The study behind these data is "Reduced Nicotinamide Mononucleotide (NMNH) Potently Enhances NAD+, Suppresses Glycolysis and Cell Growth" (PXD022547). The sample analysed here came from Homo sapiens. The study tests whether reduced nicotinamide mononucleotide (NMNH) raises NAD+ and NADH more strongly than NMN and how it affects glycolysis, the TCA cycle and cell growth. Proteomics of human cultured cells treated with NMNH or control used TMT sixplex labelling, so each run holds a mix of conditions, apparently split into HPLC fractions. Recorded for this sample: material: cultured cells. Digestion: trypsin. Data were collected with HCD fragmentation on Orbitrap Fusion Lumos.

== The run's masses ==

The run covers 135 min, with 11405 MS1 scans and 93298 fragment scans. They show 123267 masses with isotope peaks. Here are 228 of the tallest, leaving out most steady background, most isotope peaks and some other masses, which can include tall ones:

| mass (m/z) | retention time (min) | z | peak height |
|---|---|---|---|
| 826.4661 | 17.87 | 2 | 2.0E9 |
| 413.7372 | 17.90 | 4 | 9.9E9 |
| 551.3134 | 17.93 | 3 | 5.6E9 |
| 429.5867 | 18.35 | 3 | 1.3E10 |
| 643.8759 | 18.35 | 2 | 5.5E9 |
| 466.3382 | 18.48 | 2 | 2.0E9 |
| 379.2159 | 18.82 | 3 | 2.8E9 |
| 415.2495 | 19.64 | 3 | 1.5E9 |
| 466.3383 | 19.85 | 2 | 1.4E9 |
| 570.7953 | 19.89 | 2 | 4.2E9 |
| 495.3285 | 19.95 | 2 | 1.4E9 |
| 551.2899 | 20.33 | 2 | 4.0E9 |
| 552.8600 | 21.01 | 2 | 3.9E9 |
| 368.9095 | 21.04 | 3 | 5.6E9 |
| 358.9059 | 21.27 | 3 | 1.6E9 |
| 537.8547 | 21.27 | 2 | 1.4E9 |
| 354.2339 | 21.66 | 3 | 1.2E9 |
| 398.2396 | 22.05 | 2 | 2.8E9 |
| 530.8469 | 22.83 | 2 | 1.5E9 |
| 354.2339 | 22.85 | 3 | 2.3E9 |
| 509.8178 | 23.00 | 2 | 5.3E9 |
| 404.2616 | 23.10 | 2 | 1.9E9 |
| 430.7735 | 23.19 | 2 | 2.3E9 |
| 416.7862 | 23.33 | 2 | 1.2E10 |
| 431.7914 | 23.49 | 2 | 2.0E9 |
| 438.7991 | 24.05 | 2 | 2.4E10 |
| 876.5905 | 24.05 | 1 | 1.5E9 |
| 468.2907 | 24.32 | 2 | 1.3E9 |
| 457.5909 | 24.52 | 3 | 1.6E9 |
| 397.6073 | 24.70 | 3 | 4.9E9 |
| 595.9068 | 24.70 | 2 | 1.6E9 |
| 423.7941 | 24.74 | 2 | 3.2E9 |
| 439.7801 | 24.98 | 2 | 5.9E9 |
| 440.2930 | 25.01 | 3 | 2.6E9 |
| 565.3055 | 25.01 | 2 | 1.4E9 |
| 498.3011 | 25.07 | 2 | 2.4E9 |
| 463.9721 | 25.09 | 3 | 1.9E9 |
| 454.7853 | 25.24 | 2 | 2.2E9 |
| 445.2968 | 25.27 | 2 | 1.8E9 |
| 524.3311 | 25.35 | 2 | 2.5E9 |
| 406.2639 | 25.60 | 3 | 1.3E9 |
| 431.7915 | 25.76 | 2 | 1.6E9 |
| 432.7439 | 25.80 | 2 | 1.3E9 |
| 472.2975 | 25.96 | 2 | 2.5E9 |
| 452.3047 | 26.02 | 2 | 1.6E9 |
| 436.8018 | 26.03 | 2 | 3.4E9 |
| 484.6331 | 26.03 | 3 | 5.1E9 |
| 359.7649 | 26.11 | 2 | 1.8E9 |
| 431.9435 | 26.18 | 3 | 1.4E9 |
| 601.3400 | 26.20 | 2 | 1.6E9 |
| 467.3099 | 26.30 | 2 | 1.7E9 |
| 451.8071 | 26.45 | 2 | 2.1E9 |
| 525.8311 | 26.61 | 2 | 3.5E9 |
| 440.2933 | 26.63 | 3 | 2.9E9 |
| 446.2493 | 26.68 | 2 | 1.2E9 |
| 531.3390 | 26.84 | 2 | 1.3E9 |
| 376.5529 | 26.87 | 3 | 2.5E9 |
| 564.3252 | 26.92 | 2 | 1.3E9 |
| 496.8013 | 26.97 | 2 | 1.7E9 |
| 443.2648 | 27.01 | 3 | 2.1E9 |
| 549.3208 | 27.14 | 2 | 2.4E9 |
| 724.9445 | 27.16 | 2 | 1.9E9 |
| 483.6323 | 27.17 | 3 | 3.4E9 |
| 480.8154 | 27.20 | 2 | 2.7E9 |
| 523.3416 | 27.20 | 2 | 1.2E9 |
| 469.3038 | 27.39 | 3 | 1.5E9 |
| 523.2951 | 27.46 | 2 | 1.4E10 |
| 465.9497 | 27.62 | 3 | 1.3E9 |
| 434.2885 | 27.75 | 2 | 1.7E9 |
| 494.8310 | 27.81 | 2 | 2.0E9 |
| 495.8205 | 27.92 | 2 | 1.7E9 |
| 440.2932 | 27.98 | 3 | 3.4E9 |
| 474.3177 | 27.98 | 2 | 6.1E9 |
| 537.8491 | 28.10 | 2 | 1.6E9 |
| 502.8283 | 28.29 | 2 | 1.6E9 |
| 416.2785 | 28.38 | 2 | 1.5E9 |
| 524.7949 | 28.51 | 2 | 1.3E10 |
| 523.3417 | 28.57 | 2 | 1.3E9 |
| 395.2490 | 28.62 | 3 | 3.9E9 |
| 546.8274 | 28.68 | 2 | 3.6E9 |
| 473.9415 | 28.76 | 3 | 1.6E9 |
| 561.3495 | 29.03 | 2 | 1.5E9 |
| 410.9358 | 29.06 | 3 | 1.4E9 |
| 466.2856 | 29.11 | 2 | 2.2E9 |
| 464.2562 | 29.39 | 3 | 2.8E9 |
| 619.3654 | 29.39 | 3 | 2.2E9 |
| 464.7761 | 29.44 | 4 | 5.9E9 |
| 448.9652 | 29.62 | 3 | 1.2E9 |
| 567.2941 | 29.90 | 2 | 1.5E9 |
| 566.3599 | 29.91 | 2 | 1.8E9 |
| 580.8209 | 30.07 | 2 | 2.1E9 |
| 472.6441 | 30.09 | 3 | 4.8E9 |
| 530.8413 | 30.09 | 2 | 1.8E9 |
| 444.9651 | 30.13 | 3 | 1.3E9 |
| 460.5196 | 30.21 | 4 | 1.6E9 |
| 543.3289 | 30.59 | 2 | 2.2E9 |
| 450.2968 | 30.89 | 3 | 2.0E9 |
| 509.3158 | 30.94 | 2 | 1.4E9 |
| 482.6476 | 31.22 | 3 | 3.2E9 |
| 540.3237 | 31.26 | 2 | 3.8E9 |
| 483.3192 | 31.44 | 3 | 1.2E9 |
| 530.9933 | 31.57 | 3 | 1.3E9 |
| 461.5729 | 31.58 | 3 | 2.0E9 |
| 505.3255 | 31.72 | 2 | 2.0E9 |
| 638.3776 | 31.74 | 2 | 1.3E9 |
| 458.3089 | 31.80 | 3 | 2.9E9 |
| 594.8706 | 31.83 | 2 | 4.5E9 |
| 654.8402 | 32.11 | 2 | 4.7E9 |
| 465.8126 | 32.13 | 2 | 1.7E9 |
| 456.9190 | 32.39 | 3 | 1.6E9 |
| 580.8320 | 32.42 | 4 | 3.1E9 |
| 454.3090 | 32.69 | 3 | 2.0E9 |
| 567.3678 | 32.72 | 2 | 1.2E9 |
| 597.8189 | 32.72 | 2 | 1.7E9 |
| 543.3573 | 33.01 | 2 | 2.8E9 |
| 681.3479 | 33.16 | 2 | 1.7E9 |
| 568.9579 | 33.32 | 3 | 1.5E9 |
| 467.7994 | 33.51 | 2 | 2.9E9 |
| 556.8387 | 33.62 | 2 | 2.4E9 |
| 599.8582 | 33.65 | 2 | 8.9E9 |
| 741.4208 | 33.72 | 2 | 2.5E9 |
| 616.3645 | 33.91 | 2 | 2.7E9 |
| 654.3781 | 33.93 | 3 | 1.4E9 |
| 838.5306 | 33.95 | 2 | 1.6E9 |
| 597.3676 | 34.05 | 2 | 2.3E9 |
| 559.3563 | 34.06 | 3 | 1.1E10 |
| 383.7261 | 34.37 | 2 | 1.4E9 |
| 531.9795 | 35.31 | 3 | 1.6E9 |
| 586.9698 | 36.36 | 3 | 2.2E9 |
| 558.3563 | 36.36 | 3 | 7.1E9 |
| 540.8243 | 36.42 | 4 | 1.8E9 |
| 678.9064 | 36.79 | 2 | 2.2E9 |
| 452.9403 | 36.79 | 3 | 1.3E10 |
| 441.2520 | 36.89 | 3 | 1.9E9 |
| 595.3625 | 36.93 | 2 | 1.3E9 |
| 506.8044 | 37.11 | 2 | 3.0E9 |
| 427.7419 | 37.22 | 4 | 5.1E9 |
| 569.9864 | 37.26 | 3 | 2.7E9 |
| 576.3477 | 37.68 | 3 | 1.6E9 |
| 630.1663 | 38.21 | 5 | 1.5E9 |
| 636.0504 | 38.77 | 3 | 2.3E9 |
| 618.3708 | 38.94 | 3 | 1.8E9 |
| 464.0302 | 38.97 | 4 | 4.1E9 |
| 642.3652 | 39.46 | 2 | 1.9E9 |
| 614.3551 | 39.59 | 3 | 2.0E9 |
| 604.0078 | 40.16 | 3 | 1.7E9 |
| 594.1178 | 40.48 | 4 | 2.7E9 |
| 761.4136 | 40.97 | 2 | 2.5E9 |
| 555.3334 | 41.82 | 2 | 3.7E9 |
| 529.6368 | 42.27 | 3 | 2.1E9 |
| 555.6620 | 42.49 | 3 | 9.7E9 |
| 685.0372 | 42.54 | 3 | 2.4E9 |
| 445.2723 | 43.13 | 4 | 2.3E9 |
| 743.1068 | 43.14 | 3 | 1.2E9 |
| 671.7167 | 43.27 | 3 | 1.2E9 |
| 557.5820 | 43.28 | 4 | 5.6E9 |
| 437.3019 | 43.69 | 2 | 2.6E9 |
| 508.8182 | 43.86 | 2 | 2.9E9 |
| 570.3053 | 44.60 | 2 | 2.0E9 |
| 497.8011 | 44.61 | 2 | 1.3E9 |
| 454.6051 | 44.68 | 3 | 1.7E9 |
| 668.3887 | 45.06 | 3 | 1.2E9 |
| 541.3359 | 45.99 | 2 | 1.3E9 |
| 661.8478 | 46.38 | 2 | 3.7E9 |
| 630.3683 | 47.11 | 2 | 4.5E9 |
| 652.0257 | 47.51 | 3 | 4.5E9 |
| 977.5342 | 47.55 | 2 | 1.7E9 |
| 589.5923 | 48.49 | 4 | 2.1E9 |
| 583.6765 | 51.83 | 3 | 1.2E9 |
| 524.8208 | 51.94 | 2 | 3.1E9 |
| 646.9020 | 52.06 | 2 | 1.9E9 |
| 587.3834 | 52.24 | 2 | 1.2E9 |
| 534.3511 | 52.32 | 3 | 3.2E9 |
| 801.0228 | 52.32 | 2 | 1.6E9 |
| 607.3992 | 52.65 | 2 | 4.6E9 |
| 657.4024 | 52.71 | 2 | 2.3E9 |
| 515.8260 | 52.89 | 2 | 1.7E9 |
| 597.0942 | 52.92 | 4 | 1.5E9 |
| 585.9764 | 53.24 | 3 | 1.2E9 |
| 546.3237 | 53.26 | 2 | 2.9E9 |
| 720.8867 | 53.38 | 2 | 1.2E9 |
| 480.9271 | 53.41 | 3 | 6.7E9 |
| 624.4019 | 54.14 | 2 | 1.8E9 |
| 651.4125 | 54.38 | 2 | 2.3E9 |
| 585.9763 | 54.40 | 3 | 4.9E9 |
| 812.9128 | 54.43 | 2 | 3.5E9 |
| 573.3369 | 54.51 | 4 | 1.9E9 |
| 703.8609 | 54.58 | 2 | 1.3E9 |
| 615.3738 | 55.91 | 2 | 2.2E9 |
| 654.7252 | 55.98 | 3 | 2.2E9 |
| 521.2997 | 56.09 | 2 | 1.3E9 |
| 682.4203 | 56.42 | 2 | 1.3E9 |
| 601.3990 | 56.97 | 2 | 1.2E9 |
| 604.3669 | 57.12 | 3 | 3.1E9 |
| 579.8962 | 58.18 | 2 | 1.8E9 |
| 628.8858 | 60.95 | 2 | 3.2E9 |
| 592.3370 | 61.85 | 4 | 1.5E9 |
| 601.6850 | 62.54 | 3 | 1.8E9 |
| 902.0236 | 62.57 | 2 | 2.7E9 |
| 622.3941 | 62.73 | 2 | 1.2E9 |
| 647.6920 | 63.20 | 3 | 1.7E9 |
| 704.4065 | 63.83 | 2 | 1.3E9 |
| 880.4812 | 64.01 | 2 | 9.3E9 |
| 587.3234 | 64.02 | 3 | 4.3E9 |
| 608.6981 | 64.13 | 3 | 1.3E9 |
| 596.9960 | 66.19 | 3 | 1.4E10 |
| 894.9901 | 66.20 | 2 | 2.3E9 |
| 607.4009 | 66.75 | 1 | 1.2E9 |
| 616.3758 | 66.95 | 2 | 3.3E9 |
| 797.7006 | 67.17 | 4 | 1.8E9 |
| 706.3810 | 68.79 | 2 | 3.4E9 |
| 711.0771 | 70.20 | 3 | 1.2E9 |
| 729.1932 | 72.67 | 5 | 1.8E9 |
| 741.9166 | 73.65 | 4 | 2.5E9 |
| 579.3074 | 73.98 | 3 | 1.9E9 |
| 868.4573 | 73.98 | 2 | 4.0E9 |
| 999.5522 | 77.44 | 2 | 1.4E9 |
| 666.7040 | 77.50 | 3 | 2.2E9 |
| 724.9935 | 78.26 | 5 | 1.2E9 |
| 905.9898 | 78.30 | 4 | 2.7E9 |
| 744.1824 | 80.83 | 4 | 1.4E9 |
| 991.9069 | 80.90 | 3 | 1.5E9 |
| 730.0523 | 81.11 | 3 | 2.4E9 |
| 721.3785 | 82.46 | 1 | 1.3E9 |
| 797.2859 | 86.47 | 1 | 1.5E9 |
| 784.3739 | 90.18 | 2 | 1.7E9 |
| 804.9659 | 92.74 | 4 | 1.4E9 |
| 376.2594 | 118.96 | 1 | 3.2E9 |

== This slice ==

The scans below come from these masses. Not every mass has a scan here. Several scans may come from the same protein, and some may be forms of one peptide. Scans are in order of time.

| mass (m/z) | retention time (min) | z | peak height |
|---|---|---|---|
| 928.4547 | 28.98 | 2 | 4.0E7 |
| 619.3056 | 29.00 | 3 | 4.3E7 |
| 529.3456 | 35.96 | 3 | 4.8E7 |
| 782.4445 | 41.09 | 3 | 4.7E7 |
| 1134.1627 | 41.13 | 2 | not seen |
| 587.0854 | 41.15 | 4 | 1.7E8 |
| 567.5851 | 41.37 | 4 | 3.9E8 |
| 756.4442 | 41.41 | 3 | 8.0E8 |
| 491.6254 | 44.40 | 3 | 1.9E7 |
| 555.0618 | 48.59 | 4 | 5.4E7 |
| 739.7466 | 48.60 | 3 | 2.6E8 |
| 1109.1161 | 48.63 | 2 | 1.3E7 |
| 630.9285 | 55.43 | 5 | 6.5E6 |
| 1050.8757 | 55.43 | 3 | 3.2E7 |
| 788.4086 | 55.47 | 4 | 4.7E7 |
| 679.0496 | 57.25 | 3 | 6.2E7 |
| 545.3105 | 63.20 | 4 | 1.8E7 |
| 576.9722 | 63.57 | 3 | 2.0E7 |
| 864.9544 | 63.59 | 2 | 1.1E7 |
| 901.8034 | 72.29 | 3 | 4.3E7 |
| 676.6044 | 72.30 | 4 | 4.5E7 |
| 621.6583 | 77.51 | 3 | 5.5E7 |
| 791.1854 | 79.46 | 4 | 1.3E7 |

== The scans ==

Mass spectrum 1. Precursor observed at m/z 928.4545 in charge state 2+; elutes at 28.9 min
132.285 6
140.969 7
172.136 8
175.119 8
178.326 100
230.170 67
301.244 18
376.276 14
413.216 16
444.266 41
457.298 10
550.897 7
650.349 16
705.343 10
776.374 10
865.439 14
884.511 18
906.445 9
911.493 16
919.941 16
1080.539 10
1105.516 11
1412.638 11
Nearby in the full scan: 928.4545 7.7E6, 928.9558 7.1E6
First choice: (tmt)-VDC(cam)TANTNTC(cam)NK(tmt) (confidence 0.99)
Source protein: Protein disulfide-isomerase A3 (PDIA3, P30101)
Peak assignments:
y1 376.276
y3 650.349
y5 865.439
y7 1080.539
y10 1412.638
b2 444.266
b4 705.343
b5 776.374
b8 1105.516
a1 301.244
precursor-NH3^2+ 919.941
tag ion 230.170

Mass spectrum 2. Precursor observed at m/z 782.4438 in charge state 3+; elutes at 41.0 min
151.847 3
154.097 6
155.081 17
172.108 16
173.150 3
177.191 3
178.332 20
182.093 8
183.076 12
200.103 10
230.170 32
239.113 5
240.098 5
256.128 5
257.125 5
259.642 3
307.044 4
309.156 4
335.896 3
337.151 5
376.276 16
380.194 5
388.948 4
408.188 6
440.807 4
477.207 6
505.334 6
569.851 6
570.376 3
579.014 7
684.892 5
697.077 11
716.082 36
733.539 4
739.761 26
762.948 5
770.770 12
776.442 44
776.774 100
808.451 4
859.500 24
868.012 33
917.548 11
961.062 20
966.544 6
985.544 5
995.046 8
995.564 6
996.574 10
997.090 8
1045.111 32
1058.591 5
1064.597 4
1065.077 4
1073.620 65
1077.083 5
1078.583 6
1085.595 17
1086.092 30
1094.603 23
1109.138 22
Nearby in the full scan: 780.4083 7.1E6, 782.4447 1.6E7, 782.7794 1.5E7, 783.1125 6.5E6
First choice: QAGPASVPLRTEEEFK(tmt)K(tmt) (confidence 0.99)
Source protein: Protein disulfide-isomerase A3 (PDIA3, P30101)
Peak assignments:
y1 376.276
y2 733.539
y3^2+ 440.807
y4^2+ 505.334
y5^2+ 569.851
y7^2+ 684.892
y8^2+ 762.948
y10^2+ 868.012
y11^2+ 917.548
y12^2+ 961.062
y13^2+ 996.574
y14^2+ 1045.111
y14^3+ 697.077
y15^2+ 1073.620
y15^3+ 716.082
y16^2+ 1109.138
y16^3+ 739.761
b2 200.103
b3 257.125
b16^2+ 985.544
y10-NH3^2+ 859.500
b2-H2O 182.093
b2-NH3 183.076
b3-H2O 239.113
b3-NH3 240.098
b4-NH3 337.151
b5-NH3 408.188
a2 172.108
precursor-H2O^3+ 776.442
precursor-NH3^3+ 776.774
int GP 155.081
int PAS 256.128
tag ion 230.170

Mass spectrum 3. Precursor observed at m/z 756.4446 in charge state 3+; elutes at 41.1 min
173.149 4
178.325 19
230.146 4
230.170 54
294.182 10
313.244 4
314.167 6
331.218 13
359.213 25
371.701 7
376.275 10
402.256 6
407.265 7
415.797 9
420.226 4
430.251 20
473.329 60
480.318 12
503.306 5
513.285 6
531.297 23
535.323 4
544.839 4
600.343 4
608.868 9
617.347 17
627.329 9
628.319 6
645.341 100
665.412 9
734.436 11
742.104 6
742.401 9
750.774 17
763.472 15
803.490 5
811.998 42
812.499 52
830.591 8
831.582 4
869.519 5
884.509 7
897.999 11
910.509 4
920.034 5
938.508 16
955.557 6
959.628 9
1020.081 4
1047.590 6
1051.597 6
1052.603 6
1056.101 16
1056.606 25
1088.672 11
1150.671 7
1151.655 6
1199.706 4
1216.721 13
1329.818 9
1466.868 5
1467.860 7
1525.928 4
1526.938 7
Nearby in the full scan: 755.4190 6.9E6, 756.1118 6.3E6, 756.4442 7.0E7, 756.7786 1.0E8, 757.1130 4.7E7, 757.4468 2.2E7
First choice: (tmt)-EATNPPVIQEEK(tmt)PK(tmt) (confidence 0.99)
Source protein: Protein disulfide-isomerase A3 (PDIA3, P30101)
Peak assignments:
y1 376.275
y2 473.329
y3 830.591
y3^2+ 415.797
y4 959.628
y4^2+ 480.318
y5 1088.672
y5^2+ 544.839
y6 1216.721
y6^2+ 608.868
y7 1329.818
y7^2+ 665.412
y9 1525.928
y9^2+ 763.472
y10^2+ 811.998
b1 359.213
b2 430.251
b3 531.297
b4 645.341
b5 742.401
b7 938.508
b8 1051.597
b12^2+ 897.999
y6-NH3 1199.706
y10-NH3^2+ 803.490
b3-H2O 513.285
b4-H2O 627.329
b4-NH3 628.319
a1 331.218
a2 402.256
a3 503.306
a4 617.347
precursor-NH3^3+ 750.774
int PPV 294.182
int PPVI 407.265
int PPVIQ 535.323
tag ion 230.170
y10^2+ isotope 812.499
b8 isotope 1052.603
y9 isotope 1526.938

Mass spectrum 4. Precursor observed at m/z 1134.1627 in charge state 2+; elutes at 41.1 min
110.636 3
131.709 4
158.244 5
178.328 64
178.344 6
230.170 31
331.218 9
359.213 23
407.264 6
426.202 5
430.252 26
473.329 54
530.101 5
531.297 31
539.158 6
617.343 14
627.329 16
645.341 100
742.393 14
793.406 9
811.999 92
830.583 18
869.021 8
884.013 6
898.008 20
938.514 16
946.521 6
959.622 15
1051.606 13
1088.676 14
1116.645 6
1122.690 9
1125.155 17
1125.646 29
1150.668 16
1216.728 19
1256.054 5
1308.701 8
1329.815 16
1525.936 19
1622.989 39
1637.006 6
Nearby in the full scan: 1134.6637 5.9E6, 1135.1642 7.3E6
The same neutral mass as scan 3, in a different charge state and at about the same time. The peaks in common include scan 3's y2, y3, y4, y5, y6, y7, y9 and y10^2+.
First choice: (tmt)-EATNPPVIQEEK(tmt)PK(tmt) (confidence 0.99)
Source protein: Protein disulfide-isomerase A3 (PDIA3, P30101)
Peak assignments:
y2 473.329
y3 830.583
y4 959.622
y5 1088.676
y6 1216.728
y7 1329.815
y9 1525.936
y10 1622.989
y10^2+ 811.999
y11^2+ 869.021
b1 359.213
b2 430.252
b3 531.297
b4 645.341
b5 742.393
b7 938.514
b8 1051.606
b10 1308.701
b12^2+ 898.008
b4-H2O 627.329
a1 331.218
a4 617.343
precursor-H2O^2+ 1125.155
precursor-NH3^2+ 1125.646
int PPVI 407.264
tag ion 230.170

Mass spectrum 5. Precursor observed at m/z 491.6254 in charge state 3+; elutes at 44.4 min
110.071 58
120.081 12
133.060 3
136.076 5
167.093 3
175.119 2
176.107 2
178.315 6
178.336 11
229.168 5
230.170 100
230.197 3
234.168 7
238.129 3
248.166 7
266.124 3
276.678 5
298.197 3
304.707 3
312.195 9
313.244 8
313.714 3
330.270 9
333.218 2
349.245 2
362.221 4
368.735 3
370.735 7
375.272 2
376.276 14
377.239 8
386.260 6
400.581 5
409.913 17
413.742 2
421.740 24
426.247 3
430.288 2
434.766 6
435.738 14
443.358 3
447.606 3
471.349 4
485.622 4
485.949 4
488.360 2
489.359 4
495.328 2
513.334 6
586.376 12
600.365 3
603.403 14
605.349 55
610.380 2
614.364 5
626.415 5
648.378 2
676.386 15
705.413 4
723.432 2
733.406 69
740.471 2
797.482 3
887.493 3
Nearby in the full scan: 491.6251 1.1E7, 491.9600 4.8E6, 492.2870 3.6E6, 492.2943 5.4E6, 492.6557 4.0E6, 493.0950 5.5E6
First choice: (tmt)-FLDAGHK(tmt)LN (confidence 0.99)
Source protein: Protein disulfide-isomerase A3 (PDIA3, P30101)
Peak assignments:
y1 133.060
y3 603.403
y4 740.471
y4^2+ 370.735
y5 797.482
y6^2+ 434.766
b1 377.239
b3 605.349
b4 676.386
b5 733.406
b6^2+ 435.738
b7^2+ 614.364
y3-NH3 586.376
y4-NH3 723.432
y4-NH3^2+ 362.221
y6-NH3^2+ 426.247
a1 349.245
a5 705.413
precursor-H2O^3+ 485.622
precursor-NH3^3+ 485.949
int AGH 266.124
int K(tmt)L-CO 443.358
int K(tmt)L 471.349
int HK(tmt) 495.328
Imm-H 110.071
Imm-F 120.081
tag ion 230.170

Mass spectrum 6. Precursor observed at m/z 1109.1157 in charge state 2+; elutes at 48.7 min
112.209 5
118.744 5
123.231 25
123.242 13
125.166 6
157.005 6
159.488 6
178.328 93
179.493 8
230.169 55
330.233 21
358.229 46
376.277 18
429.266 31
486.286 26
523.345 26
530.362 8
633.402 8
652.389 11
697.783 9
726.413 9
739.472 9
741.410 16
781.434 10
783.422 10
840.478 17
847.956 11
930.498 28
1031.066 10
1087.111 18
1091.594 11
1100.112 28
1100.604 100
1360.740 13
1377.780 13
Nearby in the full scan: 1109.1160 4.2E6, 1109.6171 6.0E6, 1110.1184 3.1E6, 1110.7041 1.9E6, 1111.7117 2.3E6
First choice: (tmt)-QAGPASVPLRTEEEFK(tmt) (confidence 0.99)
Source protein: Protein disulfide-isomerase A3 (PDIA3, P30101)
Peak assignments:
y1 376.277
y2 523.345
y3 652.389
y4 781.434
y15^2+ 930.498
b1 358.229
b2 429.266
b3 486.286
b6 741.410
b7 840.478
b13^2+ 783.422
b14^2+ 847.956
y9-NH3 1360.740
a1 330.233
precursor-H2O^2+ 1100.112
precursor-NH3^2+ 1100.604
tag ion 230.169

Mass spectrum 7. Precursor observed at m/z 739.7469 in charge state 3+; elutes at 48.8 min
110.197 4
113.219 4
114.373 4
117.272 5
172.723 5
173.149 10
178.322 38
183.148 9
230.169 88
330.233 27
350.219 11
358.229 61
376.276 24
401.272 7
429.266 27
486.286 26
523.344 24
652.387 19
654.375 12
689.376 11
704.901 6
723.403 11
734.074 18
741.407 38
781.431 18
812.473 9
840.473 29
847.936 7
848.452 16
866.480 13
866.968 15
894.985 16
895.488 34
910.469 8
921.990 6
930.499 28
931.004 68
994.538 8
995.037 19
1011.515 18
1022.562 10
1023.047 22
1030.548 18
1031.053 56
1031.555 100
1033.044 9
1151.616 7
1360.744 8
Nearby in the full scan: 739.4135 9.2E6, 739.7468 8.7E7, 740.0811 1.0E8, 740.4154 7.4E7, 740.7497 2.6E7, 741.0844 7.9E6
The same neutral mass as scan 6, in a different charge state and at about the same time. The peaks in common include that scan's b3, b6, b7, y1, y2, y3, y4 and y15^2+.
First choice: (tmt)-QAGPASVPLRTEEEFK(tmt) (confidence 0.99)
Source protein: Protein disulfide-isomerase A3 (PDIA3, P30101)
Peak assignments:
y1 376.276
y2 523.344
y3 652.387
y4 781.431
y5 910.469
y6 1011.515
y9^2+ 689.376
y13^2+ 866.480
y14^2+ 894.985
y15^2+ 930.499
b1 358.229
b2 429.266
b3 486.286
b5 654.375
b6 741.407
b7 840.473
b14^2+ 847.936
y9-NH3 1360.744
y15-NH3^2+ 921.990
b6-H2O 723.403
a1 330.233
a2 401.272
precursor-NH3^3+ 734.074
tag ion 230.169
y14^2+ isotope 895.488

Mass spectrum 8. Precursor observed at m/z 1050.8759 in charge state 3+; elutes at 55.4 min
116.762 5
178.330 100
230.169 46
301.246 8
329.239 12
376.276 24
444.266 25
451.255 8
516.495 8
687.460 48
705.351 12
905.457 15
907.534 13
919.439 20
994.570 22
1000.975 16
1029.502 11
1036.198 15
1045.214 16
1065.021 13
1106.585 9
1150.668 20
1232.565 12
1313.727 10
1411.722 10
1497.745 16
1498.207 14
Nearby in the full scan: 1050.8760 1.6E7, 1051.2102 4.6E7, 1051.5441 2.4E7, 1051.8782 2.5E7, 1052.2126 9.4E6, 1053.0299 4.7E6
Relative to scan 1, the neutral mass is about 1294.71 Da heavier. Recurring here: that scan's b2, b4 and y1.
First choice: (tmt)-VDC(cam)TANTNTC(cam)NK(tmt)YGVSGYPTLK(tmt) (confidence 0.90)
Source protein: Protein disulfide-isomerase A3 (PDIA3, P30101)
Peak assignments:
y1 376.276
y4 687.460
y6 907.534
y7 994.570
y9 1150.668
y10 1313.727
y21^2+ 1411.722
b1 329.239
b2 444.266
b4 705.351
b12^2+ 919.439
b13^2+ 1000.975
b14^2+ 1029.502
b18^2+ 1232.565
a1 301.246
precursor-NH3^3+ 1045.214
tag ion 230.169

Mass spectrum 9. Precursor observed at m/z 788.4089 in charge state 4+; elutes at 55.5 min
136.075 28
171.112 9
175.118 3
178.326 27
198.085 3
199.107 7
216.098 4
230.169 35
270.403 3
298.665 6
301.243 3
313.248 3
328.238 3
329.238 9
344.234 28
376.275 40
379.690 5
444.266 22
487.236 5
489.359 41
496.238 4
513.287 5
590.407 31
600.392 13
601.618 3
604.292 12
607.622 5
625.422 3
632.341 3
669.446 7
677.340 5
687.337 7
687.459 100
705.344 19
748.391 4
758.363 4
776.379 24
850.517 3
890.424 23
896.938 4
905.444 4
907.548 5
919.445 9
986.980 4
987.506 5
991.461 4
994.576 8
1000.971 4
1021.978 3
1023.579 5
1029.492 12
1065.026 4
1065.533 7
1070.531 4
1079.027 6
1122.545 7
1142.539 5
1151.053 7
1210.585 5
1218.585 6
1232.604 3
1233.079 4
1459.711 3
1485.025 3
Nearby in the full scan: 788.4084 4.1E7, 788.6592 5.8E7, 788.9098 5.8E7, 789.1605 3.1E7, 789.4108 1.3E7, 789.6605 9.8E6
The same neutral mass as scan 8, in a different charge state and at about the same time. Shared peaks include that scan's b2, b4, b12^2+, b14^2+, y1, y4, y6 and y7.
First choice: (tmt)-VDC(cam)TANTNTC(cam)NK(tmt)YGVSGYPTLK(tmt) (confidence 0.99)
Source protein: Protein disulfide-isomerase A3 (PDIA3, P30101)
Peak assignments:
y1 376.275
y2 489.359
y3 590.407
y4 687.459
y4^2+ 344.234
y5 850.517
y6 907.548
y7 994.576
b1 329.238
b2 444.266
b3 604.292
b4 705.344
b5 776.379
b6 890.424
b12^2+ 919.445
b14^2+ 1029.492
b15^2+ 1079.027
b16^2+ 1122.545
b17^2+ 1151.053
y4-H2O 669.446
b4-H2O 687.337
b5-H2O 758.363
b17-NH3^2+ 1142.539
a1 301.243
int PT-CO 171.112
int NT-H2O 198.085
int PT 199.107
int NT 216.098
int C(cam)NK(tmt) 632.341
Imm-Y 136.075
tag ion 230.169

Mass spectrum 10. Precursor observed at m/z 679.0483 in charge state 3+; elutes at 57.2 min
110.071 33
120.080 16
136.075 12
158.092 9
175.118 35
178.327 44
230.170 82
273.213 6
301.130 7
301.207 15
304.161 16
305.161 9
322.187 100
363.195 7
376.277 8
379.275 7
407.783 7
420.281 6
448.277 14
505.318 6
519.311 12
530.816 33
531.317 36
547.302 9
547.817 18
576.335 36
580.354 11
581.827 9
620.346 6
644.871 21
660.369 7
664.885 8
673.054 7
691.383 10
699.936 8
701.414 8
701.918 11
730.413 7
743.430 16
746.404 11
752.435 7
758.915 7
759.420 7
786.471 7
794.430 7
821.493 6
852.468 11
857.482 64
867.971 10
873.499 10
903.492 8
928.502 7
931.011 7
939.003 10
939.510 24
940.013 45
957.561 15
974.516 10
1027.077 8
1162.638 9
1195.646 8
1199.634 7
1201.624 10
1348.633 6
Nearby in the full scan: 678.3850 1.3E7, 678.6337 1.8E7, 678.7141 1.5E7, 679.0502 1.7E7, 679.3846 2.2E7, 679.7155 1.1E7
First choice: (tmt)-AFAGPLSPAK(tmt)AEDFR (confidence 0.99)
Source protein: Ankyrin repeat and LEM domain-containing protein 2 (ANKLE2, Q86XL3)
Peak assignments:
y1 175.118
y2 322.187
y8 1162.638
y8^2+ 581.827
y11^2+ 730.413
y12^2+ 758.915
y13^2+ 794.430
y14^2+ 867.971
b1 301.207
b2 448.277
b3 519.311
b4 576.335
b6 786.471
b7 873.499
b10^2+ 699.936
b13^2+ 857.482
b14^2+ 931.011
y1-NH3 158.092
y2-NH3 305.161
a1 273.213
a2 420.281
precursor-H2O^3+ 673.054
Imm-F 120.080
tag ion 230.170
y12^2+ isotope 759.420

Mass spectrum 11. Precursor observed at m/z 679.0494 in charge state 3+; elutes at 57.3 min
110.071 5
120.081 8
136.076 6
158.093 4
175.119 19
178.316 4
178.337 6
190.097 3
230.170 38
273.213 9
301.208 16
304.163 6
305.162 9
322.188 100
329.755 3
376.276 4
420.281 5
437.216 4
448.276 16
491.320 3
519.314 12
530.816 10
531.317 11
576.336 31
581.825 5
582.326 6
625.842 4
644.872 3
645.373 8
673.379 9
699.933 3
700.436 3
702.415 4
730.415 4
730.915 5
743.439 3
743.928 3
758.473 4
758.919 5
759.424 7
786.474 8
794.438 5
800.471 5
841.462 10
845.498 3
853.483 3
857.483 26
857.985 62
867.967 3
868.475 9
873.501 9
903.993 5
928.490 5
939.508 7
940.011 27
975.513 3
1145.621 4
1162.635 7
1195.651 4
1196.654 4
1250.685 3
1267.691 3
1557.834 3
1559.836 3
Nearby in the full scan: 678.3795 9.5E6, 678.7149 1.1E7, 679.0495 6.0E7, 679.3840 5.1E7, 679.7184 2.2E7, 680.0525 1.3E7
The same precursor as scan 10 and at about the same time. The peaks in common include scan 10's y1, y2, y8, y8^2+, y11^2+, y12^2+, y13^2+ and y14^2+.
First choice: (tmt)-AFAGPLSPAK(tmt)AEDFR (confidence 0.99)
Source protein: Ankyrin repeat and LEM domain-containing protein 2 (ANKLE2, Q86XL3)
Peak assignments:
y1 175.119
y2 322.188
y3 437.216
y8 1162.635
y8^2+ 581.825
y11^2+ 730.415
y12^2+ 758.919
y13^2+ 794.438
y14^2+ 867.967
b1 301.208
b2 448.276
b3 519.314
b4 576.336
b5 673.379
b6 786.474
b7 873.501
b10^2+ 699.933
b13^2+ 857.483
y1-NH3 158.093
y2-NH3 305.162
y8-NH3 1145.621
a1 273.213
a2 420.281
a3 491.320
a6 758.473
int PAK(tmt)AED 841.462
Imm-F 120.081
tag ion 230.170
y8^2+ isotope 582.326
b10^2+ isotope 700.436
y11^2+ isotope 730.915
y12^2+ isotope 759.424

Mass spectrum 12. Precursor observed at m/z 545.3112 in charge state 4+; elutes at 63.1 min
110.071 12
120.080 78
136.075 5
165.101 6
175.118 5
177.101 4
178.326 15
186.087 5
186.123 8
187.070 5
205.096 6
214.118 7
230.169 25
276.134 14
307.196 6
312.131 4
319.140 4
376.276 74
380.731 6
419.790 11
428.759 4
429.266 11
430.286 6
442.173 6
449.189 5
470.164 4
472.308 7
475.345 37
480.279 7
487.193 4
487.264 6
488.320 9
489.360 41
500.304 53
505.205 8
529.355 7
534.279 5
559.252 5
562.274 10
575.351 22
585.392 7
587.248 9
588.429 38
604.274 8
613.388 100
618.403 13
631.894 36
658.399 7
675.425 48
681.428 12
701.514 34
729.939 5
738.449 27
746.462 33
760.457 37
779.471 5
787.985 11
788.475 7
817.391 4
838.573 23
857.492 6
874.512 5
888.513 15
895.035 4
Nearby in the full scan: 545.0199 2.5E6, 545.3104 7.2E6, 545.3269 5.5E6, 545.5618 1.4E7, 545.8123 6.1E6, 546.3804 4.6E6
First choice: FGNADVVNVLSSHHLIVK(tmt) (confidence 0.99)
Source protein: Ankyrin repeat and LEM domain-containing protein 2 (ANKLE2, Q86XL3)
Peak assignments:
y1 376.276
y2 475.345
y3 588.429
y4 701.514
y5 838.573
y5^2+ 419.790
y6^2+ 488.320
y8^2+ 575.351
y9^2+ 631.894
y10^2+ 681.428
y11^2+ 738.449
y12^2+ 787.985
y14^2+ 895.035
b2 205.096
b3 319.140
b5 505.205
b6 604.274
b8 817.391
y11-NH3^2+ 729.939
y12-NH3^2+ 779.471
b5-H2O 487.193
b6-NH3 587.248
a2 177.101
int NA 186.087
int VN-CO 186.123
int AD 187.070
int VN 214.118
int SSH 312.131
int SSHH 449.189
Imm-H 110.071
Imm-F 120.080
tag ion 230.169

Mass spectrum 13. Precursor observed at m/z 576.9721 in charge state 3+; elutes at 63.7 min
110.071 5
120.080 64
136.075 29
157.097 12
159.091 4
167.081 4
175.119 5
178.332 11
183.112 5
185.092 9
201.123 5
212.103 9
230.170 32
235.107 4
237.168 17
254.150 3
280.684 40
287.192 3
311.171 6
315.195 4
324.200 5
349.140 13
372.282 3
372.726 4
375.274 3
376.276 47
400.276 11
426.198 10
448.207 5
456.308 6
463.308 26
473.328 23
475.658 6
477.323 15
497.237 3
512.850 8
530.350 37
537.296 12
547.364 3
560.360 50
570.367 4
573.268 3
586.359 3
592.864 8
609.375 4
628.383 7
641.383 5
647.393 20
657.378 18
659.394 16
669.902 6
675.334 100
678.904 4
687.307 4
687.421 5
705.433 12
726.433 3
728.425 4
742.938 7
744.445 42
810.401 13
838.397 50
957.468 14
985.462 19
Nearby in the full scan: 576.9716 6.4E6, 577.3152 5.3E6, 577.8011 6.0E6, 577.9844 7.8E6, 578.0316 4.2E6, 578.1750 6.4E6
First choice: (tmt)-GIC(cam)DYFPSPSK(tmt) (confidence 0.99)
Source protein: Ankyrin repeat and LEM domain-containing protein 2 (ANKLE2, Q86XL3)
Peak assignments:
y1 376.276
y2 463.308
y3 560.360
y3^2+ 280.684
y4 647.393
y4^2+ 324.200
y5 744.445
y5^2+ 372.726
b1 287.192
b2 400.276
b4 675.334
b5 838.397
b6 985.462
y4-H2O^2+ 315.195
y5-H2O 726.433
a2 372.282
a5 810.401
a6 957.468
int PS-CO 157.097
int PS-H2O 167.081
int PS 185.092
Imm-F 120.080
Imm-Y 136.075
tag ion 230.170

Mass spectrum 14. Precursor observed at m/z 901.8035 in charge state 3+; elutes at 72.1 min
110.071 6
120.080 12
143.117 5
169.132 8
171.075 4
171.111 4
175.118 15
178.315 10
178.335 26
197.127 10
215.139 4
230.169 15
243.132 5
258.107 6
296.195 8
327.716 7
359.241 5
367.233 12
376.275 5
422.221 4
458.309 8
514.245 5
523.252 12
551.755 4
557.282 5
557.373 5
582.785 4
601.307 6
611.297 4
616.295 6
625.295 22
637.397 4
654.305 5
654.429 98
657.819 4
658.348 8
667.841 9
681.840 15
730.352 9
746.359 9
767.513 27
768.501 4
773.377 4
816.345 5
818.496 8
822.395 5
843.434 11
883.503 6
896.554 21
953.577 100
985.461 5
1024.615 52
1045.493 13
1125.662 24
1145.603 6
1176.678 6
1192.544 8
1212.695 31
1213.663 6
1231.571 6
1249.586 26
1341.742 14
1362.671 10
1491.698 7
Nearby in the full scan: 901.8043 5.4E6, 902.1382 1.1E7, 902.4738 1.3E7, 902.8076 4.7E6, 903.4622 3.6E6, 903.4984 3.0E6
First choice: (tmt)-FSHELSDFGLESTAGEIPVVAIR (confidence 0.90)
Source protein: Protein disulfide-isomerase A3 (PDIA3, P30101)
Peak assignments:
y1 175.118
y3 359.241
y4 458.309
y5 557.373
y6 654.429
y6^2+ 327.716
y7 767.513
y8 896.554
y9 953.577
y10 1024.615
y11 1125.662
y12 1212.695
y13 1341.742
b7^2+ 523.252
b9 1249.586
b9^2+ 625.295
b10 1362.671
b10^2+ 681.840
b11^2+ 746.359
y6-NH3 637.397
b9-H2O 1231.571
b9-H2O^2+ 616.295
int GL-CO 143.117
int PV-CO 169.132
int GL 171.111
int PV 197.127
int EL-CO 215.139
int EL 243.132
int AGE 258.107
int PVV 296.195
int PVVA 367.233
Imm-H 110.071
Imm-F 120.080
tag ion 230.169

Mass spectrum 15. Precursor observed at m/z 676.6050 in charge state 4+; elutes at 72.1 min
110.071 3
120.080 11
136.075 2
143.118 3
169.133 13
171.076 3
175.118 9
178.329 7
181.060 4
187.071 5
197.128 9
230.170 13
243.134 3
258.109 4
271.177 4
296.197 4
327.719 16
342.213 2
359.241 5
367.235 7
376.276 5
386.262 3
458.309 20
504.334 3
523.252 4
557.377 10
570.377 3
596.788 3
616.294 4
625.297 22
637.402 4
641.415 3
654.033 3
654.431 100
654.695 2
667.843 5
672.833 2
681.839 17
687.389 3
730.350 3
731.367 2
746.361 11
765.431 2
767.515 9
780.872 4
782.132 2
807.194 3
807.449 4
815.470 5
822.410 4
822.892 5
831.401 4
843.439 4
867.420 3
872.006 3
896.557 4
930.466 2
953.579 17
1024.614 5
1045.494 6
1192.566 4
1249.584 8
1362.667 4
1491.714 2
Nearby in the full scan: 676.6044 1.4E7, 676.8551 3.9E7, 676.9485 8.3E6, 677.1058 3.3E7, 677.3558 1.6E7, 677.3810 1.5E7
Same neutral mass as scan 14, in a different charge state and at about the same time. The peaks in common include scan 14's y4, y5, y6, y6^2+, y7, y8, y9 and y10.
First choice: (tmt)-FSHELSDFGLESTAGEIPVVAIR (confidence 0.90)
Source protein: Protein disulfide-isomerase A3 (PDIA3, P30101)
Peak assignments:
y1 175.118
y3 359.241
y4 458.309
y5 557.377
y6 654.431
y6^2+ 327.719
y7 767.515
y8 896.557
y9 953.579
y10 1024.614
b7^2+ 523.252
b8 1192.566
b8^2+ 596.788
b9 1249.584
b9^2+ 625.297
b10 1362.667
b10^2+ 681.839
b11 1491.714
b11^2+ 746.361
y2-NH3 271.177
y3-NH3 342.213
y6-NH3 637.402
b9-H2O^2+ 616.294
b10-H2O^2+ 672.833
b12-H2O^2+ 780.872
b13-H2O^2+ 831.401
int PV-CO 169.133
int GE 187.071
int PV 197.128
int EL 243.134
int AGE 258.109
int PVV 296.197
int PVVA 367.235
Imm-H 110.071
Imm-F 120.080
tag ion 230.170

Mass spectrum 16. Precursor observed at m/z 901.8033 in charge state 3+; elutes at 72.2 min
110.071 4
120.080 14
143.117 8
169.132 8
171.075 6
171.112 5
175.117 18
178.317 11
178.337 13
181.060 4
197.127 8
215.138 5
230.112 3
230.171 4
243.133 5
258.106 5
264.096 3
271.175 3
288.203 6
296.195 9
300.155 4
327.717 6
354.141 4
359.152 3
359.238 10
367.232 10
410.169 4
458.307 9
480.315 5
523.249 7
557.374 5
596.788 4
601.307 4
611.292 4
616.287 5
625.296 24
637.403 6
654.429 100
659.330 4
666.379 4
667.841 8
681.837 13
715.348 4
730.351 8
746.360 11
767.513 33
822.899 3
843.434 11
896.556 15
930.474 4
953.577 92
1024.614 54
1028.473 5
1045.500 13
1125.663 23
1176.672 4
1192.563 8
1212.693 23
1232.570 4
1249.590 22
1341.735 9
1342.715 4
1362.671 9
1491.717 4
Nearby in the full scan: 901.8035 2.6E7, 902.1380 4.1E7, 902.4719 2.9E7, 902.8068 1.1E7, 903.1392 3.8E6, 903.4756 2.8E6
Same precursor as scan 14 and at about the same time. The peaks in common include scan 14's y6^2+, y7, y8, y9, y10, y11, y12 and y13.
First choice: (tmt)-FSHELSDFGLESTAGEIPVVAIR (confidence 0.90)
Source protein: Protein disulfide-isomerase A3 (PDIA3, P30101)
Peak assignments:
y1 175.117
y2 288.203
y3 359.238
y4 458.307
y5 557.374
y6 654.429
y6^2+ 327.717
y7 767.513
y8 896.556
y9 953.577
y10 1024.614
y11 1125.663
y12 1212.693
y13 1341.735
b6 930.474
b7 1045.500
b7^2+ 523.249
b8 1192.563
b8^2+ 596.788
b9 1249.590
b9^2+ 625.296
b10 1362.671
b10^2+ 681.837
b11 1491.717
b11^2+ 746.360
y2-NH3 271.175
y6-NH3 637.403
b9-H2O^2+ 616.287
int GL-CO 143.117
int PV-CO 169.132
int GL 171.112
int PV 197.127
int EL-CO 215.138
int TAG 230.112
int EL 243.133
int AGE 258.106
int PVV 296.195
int GLE 300.155
int SHE 354.141
int TAGE 359.152
int PVVA 367.232
int PVVAI 480.315
Imm-H 110.071
Imm-F 120.080
tag ion 230.171

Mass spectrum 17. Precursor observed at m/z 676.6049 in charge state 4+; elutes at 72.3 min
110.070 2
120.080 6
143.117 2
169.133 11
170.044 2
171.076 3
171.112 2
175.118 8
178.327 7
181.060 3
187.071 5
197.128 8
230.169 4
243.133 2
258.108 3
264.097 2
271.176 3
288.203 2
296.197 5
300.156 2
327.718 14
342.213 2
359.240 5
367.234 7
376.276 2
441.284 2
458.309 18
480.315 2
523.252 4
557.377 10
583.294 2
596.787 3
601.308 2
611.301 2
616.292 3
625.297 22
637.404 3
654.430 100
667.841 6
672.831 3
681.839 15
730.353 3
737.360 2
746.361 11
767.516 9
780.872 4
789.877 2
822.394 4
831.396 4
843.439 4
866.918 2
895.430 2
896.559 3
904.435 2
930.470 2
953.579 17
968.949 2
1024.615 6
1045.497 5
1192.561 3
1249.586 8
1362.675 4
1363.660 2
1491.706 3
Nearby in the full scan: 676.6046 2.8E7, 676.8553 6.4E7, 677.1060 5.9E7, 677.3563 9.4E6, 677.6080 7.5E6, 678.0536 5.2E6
Same precursor as scan 15 and at about the same time. Recurring here: that scan's y4, y5, y6, y6^2+, y7, y8, y9 and y10.
First choice: (tmt)-FSHELSDFGLESTAGEIPVVAIR (confidence 0.90)
Source protein: Protein disulfide-isomerase A3 (PDIA3, P30101)
Peak assignments:
y1 175.118
y2 288.203
y3 359.240
y4 458.309
y5 557.377
y6 654.430
y6^2+ 327.718
y7 767.516
y8 896.559
y9 953.579
y10 1024.615
b4 730.353
b5 843.439
b6 930.470
b7 1045.497
b7^2+ 523.252
b8 1192.561
b8^2+ 596.787
b9 1249.586
b9^2+ 625.297
b10 1362.675
b10^2+ 681.839
b11 1491.706
b11^2+ 746.361
b12^2+ 789.877
b15^2+ 904.435
b16^2+ 968.949
y2-NH3 271.176
y3-NH3 342.213
y4-NH3 441.284
y6-NH3 637.404
b9-H2O^2+ 616.292
b10-H2O^2+ 672.831
b11-H2O^2+ 737.360
b12-H2O^2+ 780.872
b13-H2O^2+ 831.396
b14-H2O^2+ 866.918
b15-H2O^2+ 895.430
int GL-CO 143.117
int PV-CO 169.133
int GL 171.112
int GE 187.071
int PV 197.128
int EL 243.133
int AGE 258.108
int PVVAI 480.315
Imm-H 110.070
Imm-F 120.080
tag ion 230.169

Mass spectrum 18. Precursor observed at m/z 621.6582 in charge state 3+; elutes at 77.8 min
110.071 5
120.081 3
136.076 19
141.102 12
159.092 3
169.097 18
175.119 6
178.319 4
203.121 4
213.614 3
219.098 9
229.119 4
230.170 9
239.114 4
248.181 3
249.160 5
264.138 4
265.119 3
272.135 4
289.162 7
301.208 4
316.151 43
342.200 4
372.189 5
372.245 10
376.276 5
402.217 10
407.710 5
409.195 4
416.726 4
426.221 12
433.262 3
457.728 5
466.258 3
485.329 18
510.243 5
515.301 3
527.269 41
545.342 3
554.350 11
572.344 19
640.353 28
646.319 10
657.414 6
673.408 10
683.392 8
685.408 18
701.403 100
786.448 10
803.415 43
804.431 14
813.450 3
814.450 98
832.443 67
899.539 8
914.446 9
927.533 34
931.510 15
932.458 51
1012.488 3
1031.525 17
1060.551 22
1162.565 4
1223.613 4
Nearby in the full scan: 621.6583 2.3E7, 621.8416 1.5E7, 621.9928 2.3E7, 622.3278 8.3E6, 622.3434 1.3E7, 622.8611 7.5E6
First choice: (tmt)-AALSEMVEYITHNR (confidence 0.99)
Source protein: Serine/threonine-protein phosphatase 2A 56 kDa regulatory subunit gamma isoform (PPP2R5C, Q13362)
Peak assignments:
y1 175.119
y2 289.162
y3 426.221
y3^2+ 213.614
y4 527.269
y4^2+ 264.138
y5 640.353
y6 803.415
y7 932.458
y8 1031.525
y9 1162.565
b1 301.208
b2 372.245
b3 485.329
b5 701.403
b6 832.443
b7 931.510
b8 1060.551
b9 1223.613
y2-NH3 272.135
y3-NH3 409.195
y4-NH3 510.243
y7-H2O 914.446
y7-H2O^2+ 457.728
b4-H2O 554.350
b5-H2O 683.392
a5 673.408
int VE 229.119
int TH 239.114
Imm-H 110.071
Imm-Y 136.076
tag ion 230.170

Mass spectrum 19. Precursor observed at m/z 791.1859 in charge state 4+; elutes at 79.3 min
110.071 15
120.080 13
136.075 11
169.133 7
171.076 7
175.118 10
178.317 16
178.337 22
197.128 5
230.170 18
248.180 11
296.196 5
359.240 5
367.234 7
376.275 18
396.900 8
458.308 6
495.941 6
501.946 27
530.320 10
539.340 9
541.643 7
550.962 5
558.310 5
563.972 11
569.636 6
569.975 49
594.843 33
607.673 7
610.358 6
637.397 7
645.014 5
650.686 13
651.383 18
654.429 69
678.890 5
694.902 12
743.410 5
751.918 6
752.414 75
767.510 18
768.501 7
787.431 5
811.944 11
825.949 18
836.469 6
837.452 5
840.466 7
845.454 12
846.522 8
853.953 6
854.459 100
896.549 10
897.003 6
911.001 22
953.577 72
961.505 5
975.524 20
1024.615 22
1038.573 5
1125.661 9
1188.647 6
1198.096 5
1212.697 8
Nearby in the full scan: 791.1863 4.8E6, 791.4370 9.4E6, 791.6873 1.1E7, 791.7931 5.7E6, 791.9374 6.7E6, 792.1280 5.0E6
Relative to scan 15, this peptide measures about 458.32 Da heavier. The peaks in common include that scan's y1, y3, y4, y6, y7, y8, y9 and y10. Moved by the same mass, divided by the ion's charge: that scan's b7^2+ to 752.414 (b9^2+ here), b8^2+ to 825.949 (b10^2+ here), b9^2+ to 854.459 (b11^2+ here), b10^2+ to 911.001 (b12^2+ here), b11^2+ to 975.524 (b13^2+ here).
First choice: (tmt)-K(tmt)TFSHELSDFGLESTAGEIPVVAIR (confidence 0.99)
Source protein: Protein disulfide-isomerase A3 (PDIA3, P30101)
Peak assignments:
y1 175.118
y3 359.240
y4 458.308
y6 654.429
y7 767.510
y8 896.549
y9 953.577
y10 1024.615
y11 1125.661
y12 1212.697
b5^2+ 530.320
b6^2+ 594.843
b6^3+ 396.900
b7^2+ 651.383
b8^2+ 694.902
b9^2+ 752.414
b9^3+ 501.946
b10^2+ 825.949
b10^3+ 550.962
b11^2+ 854.459
b11^3+ 569.975
b12^2+ 911.001
b12^3+ 607.673
b13^2+ 975.524
b13^3+ 650.686
y6-NH3 637.397
b9-H2O^2+ 743.410
b11-H2O^2+ 845.454
int PV-CO 169.133
int PV 197.128
int PVV 296.196
int PVVA 367.234
Imm-H 110.071
Imm-F 120.080
tag ion 230.170

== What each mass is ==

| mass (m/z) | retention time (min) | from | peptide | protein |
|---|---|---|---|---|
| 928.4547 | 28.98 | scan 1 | (tmt)-VDC(cam)TANTNTC(cam)NK(tmt) | PDIA3 |
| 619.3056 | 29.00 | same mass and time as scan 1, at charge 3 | (tmt)-VDC(cam)TANTNTC(cam)NK(tmt) | PDIA3 |
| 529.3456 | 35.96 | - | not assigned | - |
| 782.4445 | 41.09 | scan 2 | QAGPASVPLRTEEEFK(tmt)K(tmt) | PDIA3 |
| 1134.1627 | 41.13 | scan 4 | (tmt)-EATNPPVIQEEK(tmt)PK(tmt) | PDIA3 |
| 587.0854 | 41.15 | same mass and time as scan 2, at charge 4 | QAGPASVPLRTEEEFK(tmt)K(tmt) | PDIA3 |
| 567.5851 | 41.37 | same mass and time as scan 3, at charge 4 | (tmt)-EATNPPVIQEEK(tmt)PK(tmt) | PDIA3 |
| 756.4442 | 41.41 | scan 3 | (tmt)-EATNPPVIQEEK(tmt)PK(tmt) | PDIA3 |
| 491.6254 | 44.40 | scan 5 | (tmt)-FLDAGHK(tmt)LN | PDIA3 |
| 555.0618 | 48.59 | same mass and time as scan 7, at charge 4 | (tmt)-QAGPASVPLRTEEEFK(tmt) | PDIA3 |
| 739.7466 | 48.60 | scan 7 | (tmt)-QAGPASVPLRTEEEFK(tmt) | PDIA3 |
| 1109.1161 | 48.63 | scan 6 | (tmt)-QAGPASVPLRTEEEFK(tmt) | PDIA3 |
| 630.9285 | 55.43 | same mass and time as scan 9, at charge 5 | (tmt)-VDC(cam)TANTNTC(cam)NK(tmt)YGVSGYPTLK(tmt) | PDIA3 |
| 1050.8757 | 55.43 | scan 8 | (tmt)-VDC(cam)TANTNTC(cam)NK(tmt)YGVSGYPTLK(tmt) | PDIA3 |
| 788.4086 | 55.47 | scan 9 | (tmt)-VDC(cam)TANTNTC(cam)NK(tmt)YGVSGYPTLK(tmt) | PDIA3 |
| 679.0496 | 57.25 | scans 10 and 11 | (tmt)-AFAGPLSPAK(tmt)AEDFR | ANKLE2 |
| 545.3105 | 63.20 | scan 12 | FGNADVVNVLSSHHLIVK(tmt) | ANKLE2 |
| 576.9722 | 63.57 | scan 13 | (tmt)-GIC(cam)DYFPSPSK(tmt) | ANKLE2 |
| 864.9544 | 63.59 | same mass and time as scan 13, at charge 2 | (tmt)-GIC(cam)DYFPSPSK(tmt) | ANKLE2 |
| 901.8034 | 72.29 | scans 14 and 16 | (tmt)-FSHELSDFGLESTAGEIPVVAIR | PDIA3 |
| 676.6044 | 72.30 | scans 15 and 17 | (tmt)-FSHELSDFGLESTAGEIPVVAIR | PDIA3 |
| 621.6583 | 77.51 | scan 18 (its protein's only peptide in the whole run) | (tmt)-AALSEMVEYITHNR | PPP2R5C (rests on one peptide) |
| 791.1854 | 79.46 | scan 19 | (tmt)-K(tmt)TFSHELSDFGLESTAGEIPVVAIR | PDIA3 |

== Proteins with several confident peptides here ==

- Scans 1, 2, 3, 4, 5, 6, 7, 8, 9, 14, 15, 16, 17 and 19: 8 peptides of Protein disulfide-isomerase A3 (PDIA3, P30101). These scans cover residues 83-104, 131-147, 290-298, 305-329 and 483-496 of its 505 residues.
- Scans 10, 11, 12 and 13: 3 peptides of Ankyrin repeat and LEM domain-containing protein 2 (ANKLE2, Q86XL3). These scans cover residues 252-262, 422-439 and 522-536 of its 938 residues.